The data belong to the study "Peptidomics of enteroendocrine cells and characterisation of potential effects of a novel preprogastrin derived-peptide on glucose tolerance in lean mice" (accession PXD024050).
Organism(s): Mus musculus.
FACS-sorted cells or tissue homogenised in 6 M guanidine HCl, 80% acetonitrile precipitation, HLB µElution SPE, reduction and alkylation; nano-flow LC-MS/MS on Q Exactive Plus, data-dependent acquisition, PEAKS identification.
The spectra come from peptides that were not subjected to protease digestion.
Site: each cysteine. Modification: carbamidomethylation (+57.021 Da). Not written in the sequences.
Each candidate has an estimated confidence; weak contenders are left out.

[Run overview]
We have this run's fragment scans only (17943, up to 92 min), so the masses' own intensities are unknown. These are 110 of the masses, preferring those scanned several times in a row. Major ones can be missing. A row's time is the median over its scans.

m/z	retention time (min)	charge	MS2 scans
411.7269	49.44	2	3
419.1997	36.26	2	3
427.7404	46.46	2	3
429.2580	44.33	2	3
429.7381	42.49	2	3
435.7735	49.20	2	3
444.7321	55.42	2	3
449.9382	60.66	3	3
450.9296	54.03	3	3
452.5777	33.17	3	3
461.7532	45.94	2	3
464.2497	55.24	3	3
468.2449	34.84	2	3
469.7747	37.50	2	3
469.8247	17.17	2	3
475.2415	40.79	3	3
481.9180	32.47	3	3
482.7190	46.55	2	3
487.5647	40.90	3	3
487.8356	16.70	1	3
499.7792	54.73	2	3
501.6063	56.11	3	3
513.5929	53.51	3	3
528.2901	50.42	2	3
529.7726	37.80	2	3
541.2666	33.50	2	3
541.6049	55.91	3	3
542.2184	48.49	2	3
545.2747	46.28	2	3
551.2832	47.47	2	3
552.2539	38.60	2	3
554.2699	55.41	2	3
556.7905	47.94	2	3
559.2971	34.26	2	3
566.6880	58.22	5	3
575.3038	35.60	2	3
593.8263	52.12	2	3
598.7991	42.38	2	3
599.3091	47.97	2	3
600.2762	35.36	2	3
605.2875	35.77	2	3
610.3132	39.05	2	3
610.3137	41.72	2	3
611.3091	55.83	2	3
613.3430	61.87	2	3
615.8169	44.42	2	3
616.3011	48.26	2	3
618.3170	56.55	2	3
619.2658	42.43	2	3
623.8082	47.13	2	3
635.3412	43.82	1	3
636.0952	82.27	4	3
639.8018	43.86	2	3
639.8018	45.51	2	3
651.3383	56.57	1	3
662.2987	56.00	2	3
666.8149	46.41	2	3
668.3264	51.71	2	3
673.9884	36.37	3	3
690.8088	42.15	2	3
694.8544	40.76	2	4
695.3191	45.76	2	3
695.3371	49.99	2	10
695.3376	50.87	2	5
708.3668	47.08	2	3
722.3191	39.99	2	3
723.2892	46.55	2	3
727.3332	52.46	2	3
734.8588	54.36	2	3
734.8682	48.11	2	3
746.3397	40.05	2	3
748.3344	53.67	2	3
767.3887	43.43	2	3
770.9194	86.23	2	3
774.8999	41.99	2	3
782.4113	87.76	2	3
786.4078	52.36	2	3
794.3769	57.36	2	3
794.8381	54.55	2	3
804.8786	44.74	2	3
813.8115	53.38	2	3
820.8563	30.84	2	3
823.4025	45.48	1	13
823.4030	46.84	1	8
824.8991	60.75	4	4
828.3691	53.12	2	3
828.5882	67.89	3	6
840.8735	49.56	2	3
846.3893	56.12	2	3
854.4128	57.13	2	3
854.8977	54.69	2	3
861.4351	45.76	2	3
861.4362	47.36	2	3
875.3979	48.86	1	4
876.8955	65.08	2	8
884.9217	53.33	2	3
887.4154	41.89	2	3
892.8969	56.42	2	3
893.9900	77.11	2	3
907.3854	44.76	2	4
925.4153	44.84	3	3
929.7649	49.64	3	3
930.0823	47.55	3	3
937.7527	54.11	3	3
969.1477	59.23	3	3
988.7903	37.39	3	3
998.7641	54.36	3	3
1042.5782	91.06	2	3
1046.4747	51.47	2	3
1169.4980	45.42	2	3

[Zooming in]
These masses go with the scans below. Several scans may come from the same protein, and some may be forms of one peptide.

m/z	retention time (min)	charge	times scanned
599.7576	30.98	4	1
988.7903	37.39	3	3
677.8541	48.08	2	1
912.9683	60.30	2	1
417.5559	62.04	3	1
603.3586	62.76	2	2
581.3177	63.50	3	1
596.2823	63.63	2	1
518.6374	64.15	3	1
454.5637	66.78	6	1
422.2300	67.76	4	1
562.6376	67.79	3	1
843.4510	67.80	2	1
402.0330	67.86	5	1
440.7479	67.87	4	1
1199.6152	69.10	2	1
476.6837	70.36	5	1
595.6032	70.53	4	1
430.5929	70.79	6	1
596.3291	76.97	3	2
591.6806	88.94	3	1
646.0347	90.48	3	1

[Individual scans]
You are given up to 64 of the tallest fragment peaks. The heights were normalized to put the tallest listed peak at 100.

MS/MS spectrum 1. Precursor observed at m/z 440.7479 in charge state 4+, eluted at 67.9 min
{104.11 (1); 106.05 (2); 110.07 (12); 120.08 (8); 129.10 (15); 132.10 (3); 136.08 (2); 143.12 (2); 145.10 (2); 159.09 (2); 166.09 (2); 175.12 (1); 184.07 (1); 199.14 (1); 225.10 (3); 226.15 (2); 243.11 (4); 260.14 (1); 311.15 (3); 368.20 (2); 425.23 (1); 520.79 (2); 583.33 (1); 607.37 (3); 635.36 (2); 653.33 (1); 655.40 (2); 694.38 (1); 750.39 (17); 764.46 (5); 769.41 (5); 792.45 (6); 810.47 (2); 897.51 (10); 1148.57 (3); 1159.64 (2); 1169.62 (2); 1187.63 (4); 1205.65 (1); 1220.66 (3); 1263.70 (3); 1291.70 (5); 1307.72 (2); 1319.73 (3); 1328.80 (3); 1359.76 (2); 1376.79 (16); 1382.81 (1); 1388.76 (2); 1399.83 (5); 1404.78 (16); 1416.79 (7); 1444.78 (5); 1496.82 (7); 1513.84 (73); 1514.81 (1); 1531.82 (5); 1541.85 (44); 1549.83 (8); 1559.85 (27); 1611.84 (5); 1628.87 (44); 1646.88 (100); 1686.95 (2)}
Peak annotations: 106.05 is y1, 243.11 is y2, 583.33 is y5, 769.41 is y6, 897.51 is y7, 1549.83 is y13, 1646.88 is y14, 635.36 is b6, 1404.78 is b12, 225.10 is y2-H2O, 1205.65 is y10-NH3, 1531.82 is y13-H2O, 1628.87 is y14-H2O, 1159.64 is b10-H2O, 694.38 is b12-NH3^2, 607.37 is a6, 1376.79 is a12, 368.20 is int PNR, 110.07 is immonium H, 159.09 is immonium W
Ranked matches: {"IPNRGPLDKWRALHS": 0.98}
Protein: Large ribosomal subunit protein uL16 (Rpl10, Q6ZWV3)

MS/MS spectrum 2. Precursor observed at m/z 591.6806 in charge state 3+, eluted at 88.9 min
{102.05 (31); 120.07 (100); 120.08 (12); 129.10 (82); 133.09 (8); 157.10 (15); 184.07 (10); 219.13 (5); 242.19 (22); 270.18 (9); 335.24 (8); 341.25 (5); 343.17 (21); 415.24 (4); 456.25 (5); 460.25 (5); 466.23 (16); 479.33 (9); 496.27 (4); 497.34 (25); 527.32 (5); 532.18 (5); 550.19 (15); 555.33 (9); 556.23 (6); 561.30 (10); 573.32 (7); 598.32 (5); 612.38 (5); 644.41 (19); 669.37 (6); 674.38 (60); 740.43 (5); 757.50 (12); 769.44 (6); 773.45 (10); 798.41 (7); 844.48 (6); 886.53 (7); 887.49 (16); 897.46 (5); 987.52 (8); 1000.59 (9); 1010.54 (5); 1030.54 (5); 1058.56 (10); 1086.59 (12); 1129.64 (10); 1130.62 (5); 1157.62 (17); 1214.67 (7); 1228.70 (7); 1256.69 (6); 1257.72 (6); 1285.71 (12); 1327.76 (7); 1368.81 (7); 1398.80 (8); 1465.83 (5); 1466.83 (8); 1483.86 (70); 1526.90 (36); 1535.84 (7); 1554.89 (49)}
Peak annotations: 120.07 is y1, 219.13 is y2, 561.30 is y5, 674.38 is y6, 773.45 is y7, 887.49 is y8, 157.10 is b2, 270.18 is b3, 497.34 is b5, 644.41 is b6, 757.50 is b7, 886.53 is b8, 1000.59 is b9, 1483.86 is b13, 1554.89 is b14, 479.33 is b5-H2O, 1466.83 is b13-NH3, 769.44 is b14-NH3^2, 129.10 is a2, 242.19 is a3, 1526.90 is a14, 341.25 is int VLK, 456.25 is int IRDA, 120.08 is immonium F
Ranked matches: {"GVLKVFLENVIRDAVT": 0.99}
Protein: Histone H4 (H4c1, P62806)

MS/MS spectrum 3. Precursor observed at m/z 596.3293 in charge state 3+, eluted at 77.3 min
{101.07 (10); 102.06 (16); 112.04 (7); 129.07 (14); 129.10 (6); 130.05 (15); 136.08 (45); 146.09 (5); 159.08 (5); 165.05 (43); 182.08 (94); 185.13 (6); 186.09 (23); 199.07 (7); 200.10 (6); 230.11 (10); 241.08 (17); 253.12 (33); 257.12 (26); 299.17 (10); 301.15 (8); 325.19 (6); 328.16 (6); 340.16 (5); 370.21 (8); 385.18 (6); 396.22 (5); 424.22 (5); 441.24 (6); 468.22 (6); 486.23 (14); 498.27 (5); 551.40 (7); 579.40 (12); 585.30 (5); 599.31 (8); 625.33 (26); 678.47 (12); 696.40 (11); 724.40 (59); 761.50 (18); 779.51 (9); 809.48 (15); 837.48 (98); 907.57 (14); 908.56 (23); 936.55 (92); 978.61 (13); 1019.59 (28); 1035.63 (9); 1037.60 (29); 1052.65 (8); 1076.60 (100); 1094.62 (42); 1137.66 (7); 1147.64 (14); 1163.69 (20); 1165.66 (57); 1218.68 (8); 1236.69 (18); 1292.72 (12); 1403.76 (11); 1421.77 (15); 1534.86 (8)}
Peak annotations: 182.08 is y1, 253.12 is y2, 130.05 is b1, 625.33 is b5, 724.40 is b6, 837.48 is b7, 936.55 is b8, 1037.60 is b9, 1094.62 is b10, 1165.66 is b11, 1236.69 is b12, 1421.77 is b14, 1534.86 is b15, 241.08 is b2-H2O, 1019.59 is b9-H2O, 1076.60 is b10-H2O, 1147.64 is b11-H2O, 1218.68 is b12-H2O, 1403.76 is b14-H2O, 102.06 is a1, 696.40 is a6, 809.48 is a7, 908.56 is a8, 1137.66 is a11, 129.07 is int GA, 159.08 is int TG, 185.13 is int IA, 186.09 is int GQ, 200.10 is int GAA, 230.11 is int TGA, 257.12 is int AGQ, 299.17 is int GQI, 301.15 is int TGAA, 328.16 is int AAGQ, 370.21 is int AGQI, 579.40 is int PIRVL, 678.47 is int PIRVLV, 136.08 is immonium Y
Ranked matches: {"(ac)-SEPIRVLVTGAAGQIAY": 0.99}
Protein: Malate dehydrogenase, cytoplasmic (Mdh1, P14152)

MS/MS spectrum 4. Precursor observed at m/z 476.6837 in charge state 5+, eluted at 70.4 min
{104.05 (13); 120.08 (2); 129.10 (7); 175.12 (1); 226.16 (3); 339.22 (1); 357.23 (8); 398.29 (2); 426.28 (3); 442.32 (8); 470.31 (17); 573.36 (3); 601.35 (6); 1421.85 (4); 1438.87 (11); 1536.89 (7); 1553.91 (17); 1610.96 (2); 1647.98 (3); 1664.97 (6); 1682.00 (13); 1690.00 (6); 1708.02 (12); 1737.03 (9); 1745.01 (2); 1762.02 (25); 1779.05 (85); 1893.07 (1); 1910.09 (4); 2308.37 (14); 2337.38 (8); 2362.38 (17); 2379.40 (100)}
Peak annotations: 1438.87 is y12, 1553.91 is y13, 1682.00 is y14, 1779.05 is y15, 1910.09 is y16, 357.23 is b3, 470.31 is b4, 601.35 is b5, 1421.85 is y12-NH3, 1536.89 is y13-NH3, 1664.97 is y14-NH3, 1762.02 is y15-NH3, 1893.07 is y16-NH3, 339.22 is b3-H2O, 442.32 is a4, 573.36 is a5, 2379.40 is p, 226.16 is int PK, 104.05 is immonium M
Ranked matches: {"RVTIMPKDIQLARRIRGERA": 0.90}
Protein: Histone H3.3 (H3-3a, P84244) (or a close relative)

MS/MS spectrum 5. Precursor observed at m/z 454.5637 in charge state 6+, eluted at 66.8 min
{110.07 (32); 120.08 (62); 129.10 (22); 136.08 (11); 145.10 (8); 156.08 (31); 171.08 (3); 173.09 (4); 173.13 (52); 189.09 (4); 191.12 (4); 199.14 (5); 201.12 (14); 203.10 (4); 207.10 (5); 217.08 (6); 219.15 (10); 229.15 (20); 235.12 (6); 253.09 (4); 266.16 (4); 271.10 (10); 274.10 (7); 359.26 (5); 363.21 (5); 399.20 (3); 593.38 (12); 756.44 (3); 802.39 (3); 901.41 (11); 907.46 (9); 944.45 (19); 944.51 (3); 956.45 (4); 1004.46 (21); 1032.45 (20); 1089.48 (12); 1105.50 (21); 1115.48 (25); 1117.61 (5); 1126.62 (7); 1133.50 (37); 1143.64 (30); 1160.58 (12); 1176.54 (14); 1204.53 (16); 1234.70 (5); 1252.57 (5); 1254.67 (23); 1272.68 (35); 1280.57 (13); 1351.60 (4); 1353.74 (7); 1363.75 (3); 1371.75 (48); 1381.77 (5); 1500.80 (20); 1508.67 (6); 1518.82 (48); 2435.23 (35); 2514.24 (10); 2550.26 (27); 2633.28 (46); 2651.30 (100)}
Peak annotations: 156.08 is y1, 271.10 is y2, 399.20 is y3, 1143.64 is y9, 1272.68 is y10, 1371.75 is y11, 1518.82 is y12, 2435.23 is y20, 2550.26 is y21, 2651.30 is y22, 173.09 is b2, 901.41 is b8, 1032.45 is b9, 1133.50 is b10, 1204.53 is b11, 1351.60 is b12, 253.09 is y2-H2O, 1126.62 is y9-NH3, 1254.67 is y10-H2O, 1353.74 is y11-H2O, 1500.80 is y12-H2O, 2633.28 is y22-H2O, 1115.48 is b10-H2O, 145.10 is a2, 1004.46 is a9, 1105.50 is a10, 1176.54 is a11, 189.09 is int TD-CO, 217.08 is int TD, 110.07 is immonium H, 120.08 is immonium F
Ranked matches: {"ATDDRREGMTAFVEKRKANFKDH": 0.99}
Protein: Enoyl-CoA hydratase, mitochondrial (Echs1, Q8BH95)

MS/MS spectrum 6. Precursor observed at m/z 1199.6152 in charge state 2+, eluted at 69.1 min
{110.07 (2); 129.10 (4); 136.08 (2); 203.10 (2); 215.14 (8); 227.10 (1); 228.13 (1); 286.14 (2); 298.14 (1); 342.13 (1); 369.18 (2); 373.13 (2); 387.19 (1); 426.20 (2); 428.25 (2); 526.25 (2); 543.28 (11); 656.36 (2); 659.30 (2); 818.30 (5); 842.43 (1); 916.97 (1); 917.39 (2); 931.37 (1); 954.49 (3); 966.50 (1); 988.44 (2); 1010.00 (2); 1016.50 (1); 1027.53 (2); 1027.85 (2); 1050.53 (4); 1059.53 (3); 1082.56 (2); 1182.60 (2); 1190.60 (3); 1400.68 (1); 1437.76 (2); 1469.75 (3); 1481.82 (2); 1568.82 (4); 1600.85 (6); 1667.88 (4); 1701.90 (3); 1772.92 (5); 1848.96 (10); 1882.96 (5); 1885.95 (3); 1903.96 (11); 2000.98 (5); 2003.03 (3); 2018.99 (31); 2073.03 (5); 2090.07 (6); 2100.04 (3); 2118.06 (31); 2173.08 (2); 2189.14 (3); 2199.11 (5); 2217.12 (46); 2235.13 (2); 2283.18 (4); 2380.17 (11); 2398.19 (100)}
Peak annotations: 1481.82 is y13, 1848.96 is y16, 2283.18 is y20, 286.14 is b3, 387.19 is b4, 917.39 is b8, 988.44 is b9, 1600.85 is b14, 1701.90 is b15, 1772.92 is b16, 1903.96 is b17, 2018.99 is b18, 1010.00 is b18^2, 2118.06 is b19, 1059.53 is b19^2, 2217.12 is b20, 369.18 is b4-H2O, 842.43 is b15-H2O^2, 1885.95 is b17-H2O, 2000.98 is b18-H2O, 2100.04 is b19-H2O, 1050.53 is b19-H2O^2, 2199.11 is b20-H2O, 2090.07 is a19, 2189.14 is a20, 1190.60 is p-H2O^2, 2398.19 is p, 110.07 is immonium H, 136.08 is immonium Y
Ranked matches: {"DAVTYTEHAKRKTVTAMDVVY": 0.90}
Protein: Histone H4 (H4c1, P62806)

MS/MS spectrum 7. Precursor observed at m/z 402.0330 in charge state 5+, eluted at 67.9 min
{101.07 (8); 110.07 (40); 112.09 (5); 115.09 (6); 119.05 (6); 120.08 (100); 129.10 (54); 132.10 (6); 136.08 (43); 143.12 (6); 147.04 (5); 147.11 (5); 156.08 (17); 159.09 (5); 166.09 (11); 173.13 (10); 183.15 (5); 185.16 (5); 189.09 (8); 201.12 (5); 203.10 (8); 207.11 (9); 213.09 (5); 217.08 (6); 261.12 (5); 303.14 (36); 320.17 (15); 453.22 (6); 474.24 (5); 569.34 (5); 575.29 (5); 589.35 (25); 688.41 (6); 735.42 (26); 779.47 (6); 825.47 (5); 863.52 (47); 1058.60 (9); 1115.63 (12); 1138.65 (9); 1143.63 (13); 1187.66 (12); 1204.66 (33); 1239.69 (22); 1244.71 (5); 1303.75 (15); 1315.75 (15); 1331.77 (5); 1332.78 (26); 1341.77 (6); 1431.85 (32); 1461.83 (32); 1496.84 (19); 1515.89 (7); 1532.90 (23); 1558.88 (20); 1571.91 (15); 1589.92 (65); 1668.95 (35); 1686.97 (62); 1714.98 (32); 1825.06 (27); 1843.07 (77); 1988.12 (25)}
Peak annotations: 147.11 is y1, 863.52 is y6, 1332.78 is y10, 1431.85 is y11, 1532.90 is y12, 1589.92 is y13, 1686.97 is y14, 1843.07 is y15, 320.17 is b2, 474.24 is b4, 575.29 is b5, 1143.63 is b10, 129.10 is y1-H2O, 1244.71 is y9-NH3, 1315.75 is y10-NH3, 1571.91 is y13-H2O, 1668.95 is y14-H2O, 1825.06 is y15-H2O, 303.14 is b2-NH3, 1115.63 is a10, 173.13 is int TV-CO, 201.12 is int TV, 101.07 is immonium Q, 112.09 is immonium R-NH3, 136.08 is immonium Y
Ranked matches: {"YRPGTVALREIRRYQK": 0.99}
Protein: Histone H3.3 (H3-3a, P84244) (or a close relative)

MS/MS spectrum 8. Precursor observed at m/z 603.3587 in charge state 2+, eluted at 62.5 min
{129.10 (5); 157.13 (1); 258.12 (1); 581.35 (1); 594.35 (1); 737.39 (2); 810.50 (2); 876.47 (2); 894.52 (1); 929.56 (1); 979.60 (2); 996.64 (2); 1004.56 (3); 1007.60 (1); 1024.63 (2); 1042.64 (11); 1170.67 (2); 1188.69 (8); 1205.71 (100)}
Peak annotations: 737.39 is y6, 810.50 is b7, 1024.63 is b9, 876.47 is y7-NH3, 1004.56 is y8-NH3, 894.52 is b8-NH3, 1007.60 is b9-NH3, 157.13 is a2, 996.64 is a9, 594.35 is p-H2O^2, 1205.71 is p
Ranked matches: {"ALKRQGRTLY": 0.90}
Protein: Histone H4 (H4c1, P62806)

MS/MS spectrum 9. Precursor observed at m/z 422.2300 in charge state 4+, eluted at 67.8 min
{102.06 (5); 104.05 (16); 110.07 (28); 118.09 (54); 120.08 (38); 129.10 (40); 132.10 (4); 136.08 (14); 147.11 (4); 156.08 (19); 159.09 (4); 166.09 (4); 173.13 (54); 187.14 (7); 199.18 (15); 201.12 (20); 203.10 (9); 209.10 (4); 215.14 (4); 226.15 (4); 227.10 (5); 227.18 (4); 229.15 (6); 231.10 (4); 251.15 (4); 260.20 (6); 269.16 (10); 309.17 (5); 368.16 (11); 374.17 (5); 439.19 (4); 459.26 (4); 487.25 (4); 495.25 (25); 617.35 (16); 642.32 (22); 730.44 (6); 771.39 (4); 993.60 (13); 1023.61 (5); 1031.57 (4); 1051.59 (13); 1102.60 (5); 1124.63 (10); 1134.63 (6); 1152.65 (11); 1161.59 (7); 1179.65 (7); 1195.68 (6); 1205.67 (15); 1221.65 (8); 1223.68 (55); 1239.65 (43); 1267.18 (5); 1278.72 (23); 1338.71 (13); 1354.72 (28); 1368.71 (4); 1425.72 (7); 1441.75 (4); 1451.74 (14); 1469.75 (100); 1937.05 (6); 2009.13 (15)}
Peak annotations: 118.09 is y1, 231.10 is b2, 368.16 is b3, 439.19 is b4, 1051.59 is b9, 1152.65 is b10, 1223.68 is b11, 1354.72 is b12, 1469.75 is b13, 1102.60 is y10-NH3, 1134.63 is b10-H2O, 1205.67 is b11-H2O, 1451.74 is b13-H2O, 203.10 is a2, 1023.61 is a9, 1195.68 is a11, 1441.75 is a13, 173.13 is int TV-CO, 201.12 is int TV, 209.10 is int HA, 102.06 is immonium E, 104.05 is immonium M, 110.07 is immonium H
Ranked matches: {"TEHAKRKTVTAMDVV": 0.99}
Protein: Histone H4 (H4c1, P62806)

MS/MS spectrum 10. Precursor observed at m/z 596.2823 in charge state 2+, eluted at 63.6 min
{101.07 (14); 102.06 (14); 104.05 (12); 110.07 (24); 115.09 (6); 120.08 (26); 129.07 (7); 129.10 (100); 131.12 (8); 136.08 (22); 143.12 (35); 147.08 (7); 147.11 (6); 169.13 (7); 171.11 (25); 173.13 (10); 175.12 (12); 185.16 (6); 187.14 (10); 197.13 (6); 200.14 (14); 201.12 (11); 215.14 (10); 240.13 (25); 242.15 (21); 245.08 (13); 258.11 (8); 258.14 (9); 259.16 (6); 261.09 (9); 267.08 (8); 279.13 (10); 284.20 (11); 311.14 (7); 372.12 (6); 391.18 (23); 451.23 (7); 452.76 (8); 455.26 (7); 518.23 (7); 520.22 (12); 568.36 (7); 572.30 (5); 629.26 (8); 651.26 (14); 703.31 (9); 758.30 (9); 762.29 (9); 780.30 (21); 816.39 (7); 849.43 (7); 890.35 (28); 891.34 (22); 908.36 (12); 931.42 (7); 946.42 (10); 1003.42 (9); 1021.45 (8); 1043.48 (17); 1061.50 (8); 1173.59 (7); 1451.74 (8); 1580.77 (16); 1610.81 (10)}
Peak annotations: 391.18 is y3, 520.22 is y4, 651.26 is y5, 780.30 is y6, 908.36 is y7, 1021.45 is y8, 171.11 is b2, 284.20 is b3, 245.08 is y2-H2O, 890.35 is y7-H2O, 891.34 is y7-NH3, 143.12 is a2, 101.07 is immonium Q, 102.06 is immonium E, 104.05 is immonium M
Ranked matches: {"GLIQEMEKED": 0.99}
Protein: C-C motif chemokine 6 (Ccl6, P27784)

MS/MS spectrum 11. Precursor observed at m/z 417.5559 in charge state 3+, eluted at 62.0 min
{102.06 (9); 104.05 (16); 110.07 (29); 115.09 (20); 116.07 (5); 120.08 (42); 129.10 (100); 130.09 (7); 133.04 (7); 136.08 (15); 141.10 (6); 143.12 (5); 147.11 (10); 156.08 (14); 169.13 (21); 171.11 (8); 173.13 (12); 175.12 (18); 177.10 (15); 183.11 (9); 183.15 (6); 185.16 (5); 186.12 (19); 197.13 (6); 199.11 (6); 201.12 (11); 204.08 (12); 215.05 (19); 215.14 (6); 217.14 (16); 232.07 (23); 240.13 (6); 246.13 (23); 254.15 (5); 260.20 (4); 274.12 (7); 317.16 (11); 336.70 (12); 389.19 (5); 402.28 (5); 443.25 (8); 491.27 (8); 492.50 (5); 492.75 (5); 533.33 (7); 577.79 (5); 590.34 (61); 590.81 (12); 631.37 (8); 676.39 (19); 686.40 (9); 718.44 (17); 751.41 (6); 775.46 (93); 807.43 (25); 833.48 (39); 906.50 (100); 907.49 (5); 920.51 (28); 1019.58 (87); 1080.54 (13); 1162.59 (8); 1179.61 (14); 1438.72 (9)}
Peak annotations: 402.28 is y3, 590.34 is y5, 718.44 is y6, 775.46 is y7, 906.50 is y8, 1019.58 is y9, 1179.61 is y10, 232.07 is b2, 1162.59 is y10-NH3, 204.08 is a2, 317.16 is a3, 104.05 is immonium M, 133.04 is immonium C(cam)
Ranked matches: {"ACLMGKGMKRV": 0.99}
Protein: Plastin-2 (Lcp1, Q61233)

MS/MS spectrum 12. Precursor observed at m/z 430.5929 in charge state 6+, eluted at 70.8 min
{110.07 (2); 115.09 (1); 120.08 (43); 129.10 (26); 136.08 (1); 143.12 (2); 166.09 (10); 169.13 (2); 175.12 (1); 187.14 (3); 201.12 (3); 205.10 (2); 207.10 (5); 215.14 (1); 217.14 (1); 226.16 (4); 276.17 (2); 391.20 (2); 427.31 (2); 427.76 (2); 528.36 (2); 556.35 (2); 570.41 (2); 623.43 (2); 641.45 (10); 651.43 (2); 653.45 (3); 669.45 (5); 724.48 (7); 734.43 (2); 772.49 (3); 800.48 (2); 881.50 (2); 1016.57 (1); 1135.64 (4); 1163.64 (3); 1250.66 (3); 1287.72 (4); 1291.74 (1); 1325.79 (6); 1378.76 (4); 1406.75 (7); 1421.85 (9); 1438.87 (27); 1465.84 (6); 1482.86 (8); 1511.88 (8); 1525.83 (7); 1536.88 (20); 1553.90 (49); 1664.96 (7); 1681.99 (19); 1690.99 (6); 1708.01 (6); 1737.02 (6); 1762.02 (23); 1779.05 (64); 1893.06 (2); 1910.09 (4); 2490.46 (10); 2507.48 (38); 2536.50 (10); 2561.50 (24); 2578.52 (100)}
Against scan 4, this peptide measures about 199.13 Da heavier. The peaks in common include scan 4's y12, y13, y14, y15 and y16. Moved by the same mass: scan 4's b5 to 800.48 (b7 here).
Peak annotations: 1325.79 is y11, 1438.87 is y12, 1553.90 is y13, 1681.99 is y14, 1779.05 is y15, 1910.09 is y16, 2507.48 is y21, 800.48 is b7, 1421.85 is y12-NH3, 1536.88 is y13-NH3, 1664.96 is y14-NH3, 1762.02 is y15-NH3, 1893.06 is y16-NH3, 2490.46 is y21-NH3, 651.43 is b6-H2O, 772.49 is a7, 427.76 is p-NH3^6, 2578.52 is p, 187.14 is int TI-CO, 201.12 is int VT, 215.14 is int TI, 226.16 is int PK
Ranked matches: {"AKRVTIMPKDIQLARRIRGERA": 0.90}
Protein: Histone H3.3 (H3-3a, P84244) (or a close relative)

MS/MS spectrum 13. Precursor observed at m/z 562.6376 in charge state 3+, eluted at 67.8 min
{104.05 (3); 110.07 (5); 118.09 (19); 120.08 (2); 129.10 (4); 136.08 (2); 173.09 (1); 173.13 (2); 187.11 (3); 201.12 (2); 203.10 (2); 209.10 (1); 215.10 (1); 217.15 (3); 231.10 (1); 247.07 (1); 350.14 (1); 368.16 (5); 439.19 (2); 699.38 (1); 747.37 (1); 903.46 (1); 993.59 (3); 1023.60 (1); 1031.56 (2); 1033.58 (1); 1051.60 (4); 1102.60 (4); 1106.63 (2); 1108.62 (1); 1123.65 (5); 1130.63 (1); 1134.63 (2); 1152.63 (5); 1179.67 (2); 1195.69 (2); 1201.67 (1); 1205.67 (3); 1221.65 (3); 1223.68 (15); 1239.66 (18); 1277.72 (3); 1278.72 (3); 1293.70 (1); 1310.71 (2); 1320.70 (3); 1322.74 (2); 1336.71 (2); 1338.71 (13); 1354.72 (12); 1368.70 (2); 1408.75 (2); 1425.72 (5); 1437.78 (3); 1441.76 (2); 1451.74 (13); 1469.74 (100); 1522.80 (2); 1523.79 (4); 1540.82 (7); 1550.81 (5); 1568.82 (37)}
Same neutral mass as scan 9, in a different charge state and at about the same time. The peaks in common include that scan's b2, b3, b4, b9, b11, b12, b13 and y1.
Peak annotations: 118.09 is y1, 217.15 is y2, 231.10 is b2, 368.16 is b3, 439.19 is b4, 1051.60 is b9, 1223.68 is b11, 1354.72 is b12, 1469.74 is b13, 1568.82 is b14, 1102.60 is y10-NH3, 350.14 is b3-H2O, 1033.58 is b9-H2O, 1134.63 is b10-H2O, 1205.67 is b11-H2O, 1336.71 is b12-H2O, 1451.74 is b13-H2O, 1550.81 is b14-H2O, 203.10 is a2, 1023.60 is a9, 1195.69 is a11, 1441.76 is a13, 1540.82 is a14, 173.09 is int TA, 173.13 is int TV-CO, 187.11 is int DV-CO, 201.12 is int TV, 209.10 is int HA, 215.10 is int DV, 247.07 is int MD, 104.05 is immonium M, 110.07 is immonium H
Ranked matches: {"TEHAKRKTVTAMDVV": 0.99}
Protein: Histone H4 (H4c1, P62806)

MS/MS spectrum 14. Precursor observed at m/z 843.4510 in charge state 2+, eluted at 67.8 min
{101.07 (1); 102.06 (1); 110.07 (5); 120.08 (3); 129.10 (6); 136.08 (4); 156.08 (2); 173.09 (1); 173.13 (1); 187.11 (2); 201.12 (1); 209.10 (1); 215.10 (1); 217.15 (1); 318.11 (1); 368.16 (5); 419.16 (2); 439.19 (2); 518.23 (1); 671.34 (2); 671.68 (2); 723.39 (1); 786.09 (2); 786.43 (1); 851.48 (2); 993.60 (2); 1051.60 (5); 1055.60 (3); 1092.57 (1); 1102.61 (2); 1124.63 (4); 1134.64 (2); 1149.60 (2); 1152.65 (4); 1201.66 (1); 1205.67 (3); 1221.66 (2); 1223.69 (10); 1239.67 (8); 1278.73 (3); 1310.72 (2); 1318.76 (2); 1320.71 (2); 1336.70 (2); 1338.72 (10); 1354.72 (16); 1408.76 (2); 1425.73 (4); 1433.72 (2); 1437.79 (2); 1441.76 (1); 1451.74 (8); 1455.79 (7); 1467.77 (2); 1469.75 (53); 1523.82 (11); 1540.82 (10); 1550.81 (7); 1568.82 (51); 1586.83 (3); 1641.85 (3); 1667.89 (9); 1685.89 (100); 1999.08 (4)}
The same neutral mass as scan 9, in a different charge state and at about the same time. Recurring here: scan 9's b3, b4, b9, b10, b11, b12 and b13.
Peak annotations: 217.15 is y2, 1318.76 is y12, 368.16 is b3, 439.19 is b4, 723.39 is b6, 851.48 is b7, 1051.60 is b9, 1152.65 is b10, 1223.69 is b11, 1354.72 is b12, 1469.75 is b13, 1568.82 is b14, 1437.79 is y13-H2O, 1134.64 is b10-H2O, 1205.67 is b11-H2O, 1336.70 is b12-H2O, 1451.74 is b13-H2O, 1550.81 is b14-H2O, 1441.76 is a13, 1540.82 is a14, 1685.89 is p, 173.09 is int TA, 173.13 is int TV-CO, 187.11 is int DV-CO, 201.12 is int TV, 209.10 is int HA, 215.10 is int DV, 318.11 is int AMD, 419.16 is int TAMD, 102.06 is immonium E, 110.07 is immonium H
Ranked matches: {"TEHAKRKTVTAMDVV": 0.99}
Protein: Histone H4 (H4c1, P62806)

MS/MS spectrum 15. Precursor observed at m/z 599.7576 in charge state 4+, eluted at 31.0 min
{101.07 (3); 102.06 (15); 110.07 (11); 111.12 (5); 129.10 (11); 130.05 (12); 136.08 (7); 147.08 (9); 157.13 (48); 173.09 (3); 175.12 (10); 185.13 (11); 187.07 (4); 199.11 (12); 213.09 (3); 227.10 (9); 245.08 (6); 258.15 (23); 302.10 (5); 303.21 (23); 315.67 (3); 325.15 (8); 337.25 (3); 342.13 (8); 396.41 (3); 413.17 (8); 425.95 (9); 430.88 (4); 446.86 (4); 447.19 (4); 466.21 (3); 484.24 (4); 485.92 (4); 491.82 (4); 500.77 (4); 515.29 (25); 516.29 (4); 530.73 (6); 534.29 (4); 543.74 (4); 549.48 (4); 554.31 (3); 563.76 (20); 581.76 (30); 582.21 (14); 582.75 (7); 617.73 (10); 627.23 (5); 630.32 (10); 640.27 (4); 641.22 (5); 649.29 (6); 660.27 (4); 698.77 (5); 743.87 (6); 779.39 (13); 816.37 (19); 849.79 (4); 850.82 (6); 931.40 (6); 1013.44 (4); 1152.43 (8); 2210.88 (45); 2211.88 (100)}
Peak annotations: 175.12 is y1, 303.21 is y2, 515.29 is y4, 258.15 is y4^2, 630.32 is y5, 315.67 is y5^2, 816.37 is y7, 931.40 is y8, 466.21 is y8^2, 530.73 is y9^2, 660.27 is y12^2, 850.82 is y15^2, 2211.88 is y20, 185.13 is b2, 157.13 is a2, 187.07 is int DA, 199.11 is int PE-CO, 213.09 is int DP, 227.10 is int PE, 245.08 is int ED, 302.10 is int GDE, 342.13 is int PED, 413.17 is int PEDA, 649.29 is int PEDAVH, 102.06 is immonium E, 110.07 is immonium H
Ranked matches: {"AIPEDAVHEDSGDEDGEDPDKR": 0.90}
Protein: Histone deacetylase 2 (Hdac2, P70288)

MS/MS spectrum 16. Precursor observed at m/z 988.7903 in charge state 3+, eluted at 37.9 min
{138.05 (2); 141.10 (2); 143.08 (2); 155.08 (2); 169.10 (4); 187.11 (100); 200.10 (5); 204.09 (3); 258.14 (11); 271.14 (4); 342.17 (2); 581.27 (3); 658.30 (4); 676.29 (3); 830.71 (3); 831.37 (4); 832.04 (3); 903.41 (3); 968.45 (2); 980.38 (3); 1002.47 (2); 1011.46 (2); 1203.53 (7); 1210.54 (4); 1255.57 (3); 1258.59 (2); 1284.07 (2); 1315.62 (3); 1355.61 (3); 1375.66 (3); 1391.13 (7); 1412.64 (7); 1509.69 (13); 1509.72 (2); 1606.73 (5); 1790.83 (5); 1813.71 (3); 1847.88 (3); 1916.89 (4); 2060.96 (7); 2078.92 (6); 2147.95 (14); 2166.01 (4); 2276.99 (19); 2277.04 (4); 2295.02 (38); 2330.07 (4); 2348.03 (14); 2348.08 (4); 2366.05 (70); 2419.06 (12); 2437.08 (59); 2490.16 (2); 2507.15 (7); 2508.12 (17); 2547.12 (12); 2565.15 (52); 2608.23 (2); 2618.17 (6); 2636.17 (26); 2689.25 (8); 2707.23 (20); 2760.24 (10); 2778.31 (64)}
Peak annotations: -
Ranked matches: unassigned

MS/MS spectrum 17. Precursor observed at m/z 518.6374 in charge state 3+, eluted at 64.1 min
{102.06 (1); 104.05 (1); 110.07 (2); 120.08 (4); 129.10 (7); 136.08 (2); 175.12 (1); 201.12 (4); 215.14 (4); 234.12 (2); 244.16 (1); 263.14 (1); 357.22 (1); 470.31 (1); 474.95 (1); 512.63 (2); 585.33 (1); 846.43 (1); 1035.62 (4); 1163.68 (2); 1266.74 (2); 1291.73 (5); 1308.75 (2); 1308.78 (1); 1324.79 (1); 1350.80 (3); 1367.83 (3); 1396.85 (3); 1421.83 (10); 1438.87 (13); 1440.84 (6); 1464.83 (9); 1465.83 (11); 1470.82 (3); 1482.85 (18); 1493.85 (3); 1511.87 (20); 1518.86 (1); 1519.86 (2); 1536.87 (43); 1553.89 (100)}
Peak annotations: 1438.87 is y12, 1308.75 is b11, 1464.83 is b12, 1421.83 is y12-NH3, 1291.73 is b11-NH3, 201.12 is a2, 512.63 is p-H2O^3, 1553.89 is p, 102.06 is immonium E, 1465.83 is b12 iso1
Ranked matches: {"DIQLARRIRGERA": 0.90}
Protein: Histone H3.3 (H3-3a, P84244) (or a close relative)

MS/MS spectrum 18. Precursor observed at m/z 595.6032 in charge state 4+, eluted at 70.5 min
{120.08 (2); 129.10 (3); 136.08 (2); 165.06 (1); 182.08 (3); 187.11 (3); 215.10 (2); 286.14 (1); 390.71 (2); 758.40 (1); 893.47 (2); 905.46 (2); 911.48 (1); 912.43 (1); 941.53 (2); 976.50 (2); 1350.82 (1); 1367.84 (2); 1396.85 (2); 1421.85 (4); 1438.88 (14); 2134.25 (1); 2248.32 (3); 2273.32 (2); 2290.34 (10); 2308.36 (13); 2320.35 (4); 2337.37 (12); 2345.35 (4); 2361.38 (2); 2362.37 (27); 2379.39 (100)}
Relative to scan 17, this peptide measures about 825.49 Da heavier. The peaks in common include that scan's y12. Moved by the same mass: scan 17's b11 to 2134.25 (b18 here), b12 to 2290.34 (b19 here).
Peak annotations: 1438.88 is y12, 941.53 is b8, 2134.25 is b18, 2290.34 is b19, 1421.85 is y12-NH3, 2273.32 is b19-NH3, 2379.39 is p
Ranked matches: {"RVTIMPKDIQLARRIRGERA": 0.60}
Protein: Histone H3.3 (H3-3a, P84244) (or a close relative), if the peptide is right

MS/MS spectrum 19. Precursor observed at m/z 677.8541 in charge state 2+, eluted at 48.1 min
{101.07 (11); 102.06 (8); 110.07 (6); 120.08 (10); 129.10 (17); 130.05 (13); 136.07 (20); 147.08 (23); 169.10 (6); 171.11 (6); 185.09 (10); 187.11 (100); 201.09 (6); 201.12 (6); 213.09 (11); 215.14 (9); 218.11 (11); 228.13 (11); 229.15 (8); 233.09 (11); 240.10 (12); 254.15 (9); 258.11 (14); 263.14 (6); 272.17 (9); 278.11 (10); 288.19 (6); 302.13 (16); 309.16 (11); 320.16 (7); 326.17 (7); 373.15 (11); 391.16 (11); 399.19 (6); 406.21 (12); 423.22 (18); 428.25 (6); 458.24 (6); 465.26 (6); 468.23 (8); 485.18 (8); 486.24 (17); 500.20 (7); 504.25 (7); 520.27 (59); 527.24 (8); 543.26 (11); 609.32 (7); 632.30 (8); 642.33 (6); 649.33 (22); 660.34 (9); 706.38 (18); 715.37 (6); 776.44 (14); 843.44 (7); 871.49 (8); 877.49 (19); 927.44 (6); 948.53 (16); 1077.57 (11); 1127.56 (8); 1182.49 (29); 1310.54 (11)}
Peak annotations: 302.13 is y3, 609.32 is y6, 706.38 is y7, 187.11 is b2, 649.33 is b7, 843.44 is b9, 169.10 is b2-H2O, 632.30 is b7-NH3, 309.16 is int PPN, 326.17 is int PID, 406.21 is int PPPN, 423.22 is int PPID, 520.27 is int PPPID
Ranked matches: {"VSGPPPNPPPIDPA": 0.90}
Protein: Plasmalemma vesicle-associated protein (Plvap, Q91VC4)

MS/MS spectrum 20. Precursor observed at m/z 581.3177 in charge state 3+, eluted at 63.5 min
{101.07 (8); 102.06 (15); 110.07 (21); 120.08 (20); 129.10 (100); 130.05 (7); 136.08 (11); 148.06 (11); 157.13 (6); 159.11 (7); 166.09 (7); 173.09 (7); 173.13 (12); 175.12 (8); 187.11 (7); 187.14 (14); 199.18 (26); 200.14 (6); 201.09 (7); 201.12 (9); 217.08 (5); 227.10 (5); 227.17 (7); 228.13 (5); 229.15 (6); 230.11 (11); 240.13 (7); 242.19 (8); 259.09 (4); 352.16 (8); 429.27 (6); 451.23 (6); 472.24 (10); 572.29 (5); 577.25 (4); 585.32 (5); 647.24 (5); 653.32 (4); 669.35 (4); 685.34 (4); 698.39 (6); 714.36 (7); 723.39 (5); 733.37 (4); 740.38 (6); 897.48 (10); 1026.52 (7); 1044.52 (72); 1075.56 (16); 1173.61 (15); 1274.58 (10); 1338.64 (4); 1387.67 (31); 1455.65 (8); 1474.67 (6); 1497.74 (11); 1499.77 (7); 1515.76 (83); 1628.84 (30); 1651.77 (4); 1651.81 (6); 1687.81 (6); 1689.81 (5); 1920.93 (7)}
Peak annotations: 148.06 is y1, 647.24 is y6, 1044.52 is y9, 1274.58 is y11, 1387.67 is y12, 1515.76 is y13, 1628.84 is y14, 227.17 is b2, 130.05 is y1-H2O, 259.09 is y2-H2O, 1026.52 is y9-H2O, 1497.74 is y13-H2O, 199.18 is a2, 472.24 is int KIDD, 102.06 is immonium E
Ranked matches: {"ILKIDDIRKPGESEE": 0.99}
Protein: T-complex protein 1 subunit epsilon (Cct5, P80316)

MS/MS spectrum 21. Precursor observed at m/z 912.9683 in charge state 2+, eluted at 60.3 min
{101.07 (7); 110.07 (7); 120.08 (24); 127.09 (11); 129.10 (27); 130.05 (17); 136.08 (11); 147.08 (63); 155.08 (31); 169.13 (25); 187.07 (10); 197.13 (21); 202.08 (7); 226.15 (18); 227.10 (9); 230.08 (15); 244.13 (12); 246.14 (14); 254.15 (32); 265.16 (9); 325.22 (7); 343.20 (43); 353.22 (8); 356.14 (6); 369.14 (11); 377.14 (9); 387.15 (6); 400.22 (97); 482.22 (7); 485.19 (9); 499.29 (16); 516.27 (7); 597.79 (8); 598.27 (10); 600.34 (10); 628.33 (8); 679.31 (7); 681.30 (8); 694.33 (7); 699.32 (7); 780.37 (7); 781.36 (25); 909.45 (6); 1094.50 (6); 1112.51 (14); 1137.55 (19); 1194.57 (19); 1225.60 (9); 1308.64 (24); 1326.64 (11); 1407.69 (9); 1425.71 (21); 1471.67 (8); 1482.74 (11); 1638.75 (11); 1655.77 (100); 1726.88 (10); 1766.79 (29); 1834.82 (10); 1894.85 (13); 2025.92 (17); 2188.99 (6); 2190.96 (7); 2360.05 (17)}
Peak annotations: 147.08 is y1, 246.14 is y2, 343.20 is y3, 400.22 is y4, 499.29 is y5, 600.34 is y6, 387.15 is b4, 628.33 is b6, 1112.51 is b10, 1225.60 is b11, 1326.64 is b12, 1425.71 is b13, 1482.74 is b14, 130.05 is y1-NH3, 369.14 is b4-H2O, 482.22 is b5-H2O, 1094.50 is b10-H2O, 1308.64 is b12-H2O, 1407.69 is b13-H2O, 254.15 is int VGP, 353.22 is int VGPV, 356.14 is int PEE, 485.19 is int PEEE, 598.27 is int PEEEI, 699.32 is int PEEEIT, 101.07 is immonium Q
Ranked matches: {"EAGELKPEEEITVGPVQ": 0.99}
Protein: Coatomer subunit beta (Copb1, Q9JIF7)

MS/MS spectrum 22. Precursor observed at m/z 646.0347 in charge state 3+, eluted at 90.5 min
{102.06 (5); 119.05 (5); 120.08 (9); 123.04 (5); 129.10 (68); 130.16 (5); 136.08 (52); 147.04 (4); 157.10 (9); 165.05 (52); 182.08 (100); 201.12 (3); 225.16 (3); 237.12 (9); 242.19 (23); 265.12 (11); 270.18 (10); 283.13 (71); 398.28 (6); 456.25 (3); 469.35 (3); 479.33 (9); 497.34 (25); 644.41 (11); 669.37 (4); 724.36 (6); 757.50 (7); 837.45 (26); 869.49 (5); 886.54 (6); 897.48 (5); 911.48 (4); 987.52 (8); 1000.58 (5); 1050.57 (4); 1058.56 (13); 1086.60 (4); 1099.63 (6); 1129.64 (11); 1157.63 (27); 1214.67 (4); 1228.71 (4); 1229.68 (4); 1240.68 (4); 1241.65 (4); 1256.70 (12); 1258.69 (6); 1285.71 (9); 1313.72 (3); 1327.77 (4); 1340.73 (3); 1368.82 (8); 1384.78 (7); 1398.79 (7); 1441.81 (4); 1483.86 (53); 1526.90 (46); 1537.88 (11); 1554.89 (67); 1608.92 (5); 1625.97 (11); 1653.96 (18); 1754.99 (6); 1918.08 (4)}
Relative to scan 2, this peptide measures about 163.06 Da heavier. Recurring here: that scan's b3, b5, b6, b7, b8, b9, b13 and b14. Shifted by that mass: that scan's y1 to 283.13 (y2 here), y5 to 724.36 (y6 here), y6 to 837.45 (y7 here).
Peak annotations: 182.08 is y1, 283.13 is y2, 724.36 is y6, 837.45 is y7, 157.10 is b2, 270.18 is b3, 398.28 is b4, 497.34 is b5, 644.41 is b6, 757.50 is b7, 886.54 is b8, 1000.58 is b9, 1483.86 is b13, 1554.89 is b14, 1653.96 is b15, 265.12 is y2-H2O, 479.33 is b5-H2O, 1537.88 is b14-NH3, 869.49 is b16-NH3^2, 129.10 is a2, 242.19 is a3, 1526.90 is a14, 1625.97 is a15, 201.12 is int VT, 102.06 is immonium E, 120.08 is immonium F, 136.08 is immonium Y
Ranked matches: {"GVLKVFLENVIRDAVTY": 0.99}
Protein: Histone H4 (H4c1, P62806)

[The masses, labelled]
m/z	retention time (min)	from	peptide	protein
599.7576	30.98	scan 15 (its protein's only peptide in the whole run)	AIPEDAVHEDSGDEDGEDPDKR	Hdac2 (rests on one peptide)
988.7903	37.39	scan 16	unassigned	-
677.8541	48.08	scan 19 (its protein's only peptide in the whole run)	VSGPPPNPPPIDPA	Plvap (rests on one peptide)
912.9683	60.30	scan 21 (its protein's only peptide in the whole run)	EAGELKPEEEITVGPVQ	Copb1 (rests on one peptide)
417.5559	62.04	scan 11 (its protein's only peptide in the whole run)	ACLMGKGMKRV	Lcp1 (rests on one peptide)
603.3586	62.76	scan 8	ALKRQGRTLY	H4c1
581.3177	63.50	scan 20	ILKIDDIRKPGESEE	Cct5
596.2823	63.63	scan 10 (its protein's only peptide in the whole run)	GLIQEMEKED	Ccl6 (rests on one peptide)
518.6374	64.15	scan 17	DIQLARRIRGERA	H3-3a (or a close relative)
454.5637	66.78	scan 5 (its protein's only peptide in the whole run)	ATDDRREGMTAFVEKRKANFKDH	Echs1 (rests on one peptide)
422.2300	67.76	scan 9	TEHAKRKTVTAMDVV	H4c1
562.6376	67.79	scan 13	TEHAKRKTVTAMDVV	H4c1
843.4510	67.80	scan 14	TEHAKRKTVTAMDVV	H4c1
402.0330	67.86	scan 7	YRPGTVALREIRRYQK	H3-3a (or a close relative)
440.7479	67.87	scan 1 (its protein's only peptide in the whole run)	IPNRGPLDKWRALHS	Rpl10 (rests on one peptide)
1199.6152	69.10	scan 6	DAVTYTEHAKRKTVTAMDVVY	H4c1
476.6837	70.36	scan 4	RVTIMPKDIQLARRIRGERA	H3-3a (or a close relative)
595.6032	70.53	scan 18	RVTIMPKDIQLARRIRGERA (uncertain)	H3-3a (or a close relative), if the peptide is right
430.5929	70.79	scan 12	AKRVTIMPKDIQLARRIRGERA	H3-3a (or a close relative)
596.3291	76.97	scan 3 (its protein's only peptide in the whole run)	(ac)-SEPIRVLVTGAAGQIAY	Mdh1 (rests on one peptide)
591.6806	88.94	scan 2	GVLKVFLENVIRDAVT	H4c1
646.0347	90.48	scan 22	GVLKVFLENVIRDAVTY	H4c1

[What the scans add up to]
- Scans 2, 6, 8, 9, 13, 14 and 22: 5 peptides of Histone H4 (H4c1, P62806). These scans cover residues 57-99 of its 103 residues.
- Scans 4, 7, 12 and 17: 4 peptides of Histone H3.3 (H3-3a, P84244). These scans cover residues 42-57 and 115-136 of its 136 residues. Each could also come from a close relative. Scan 18 may belong here too.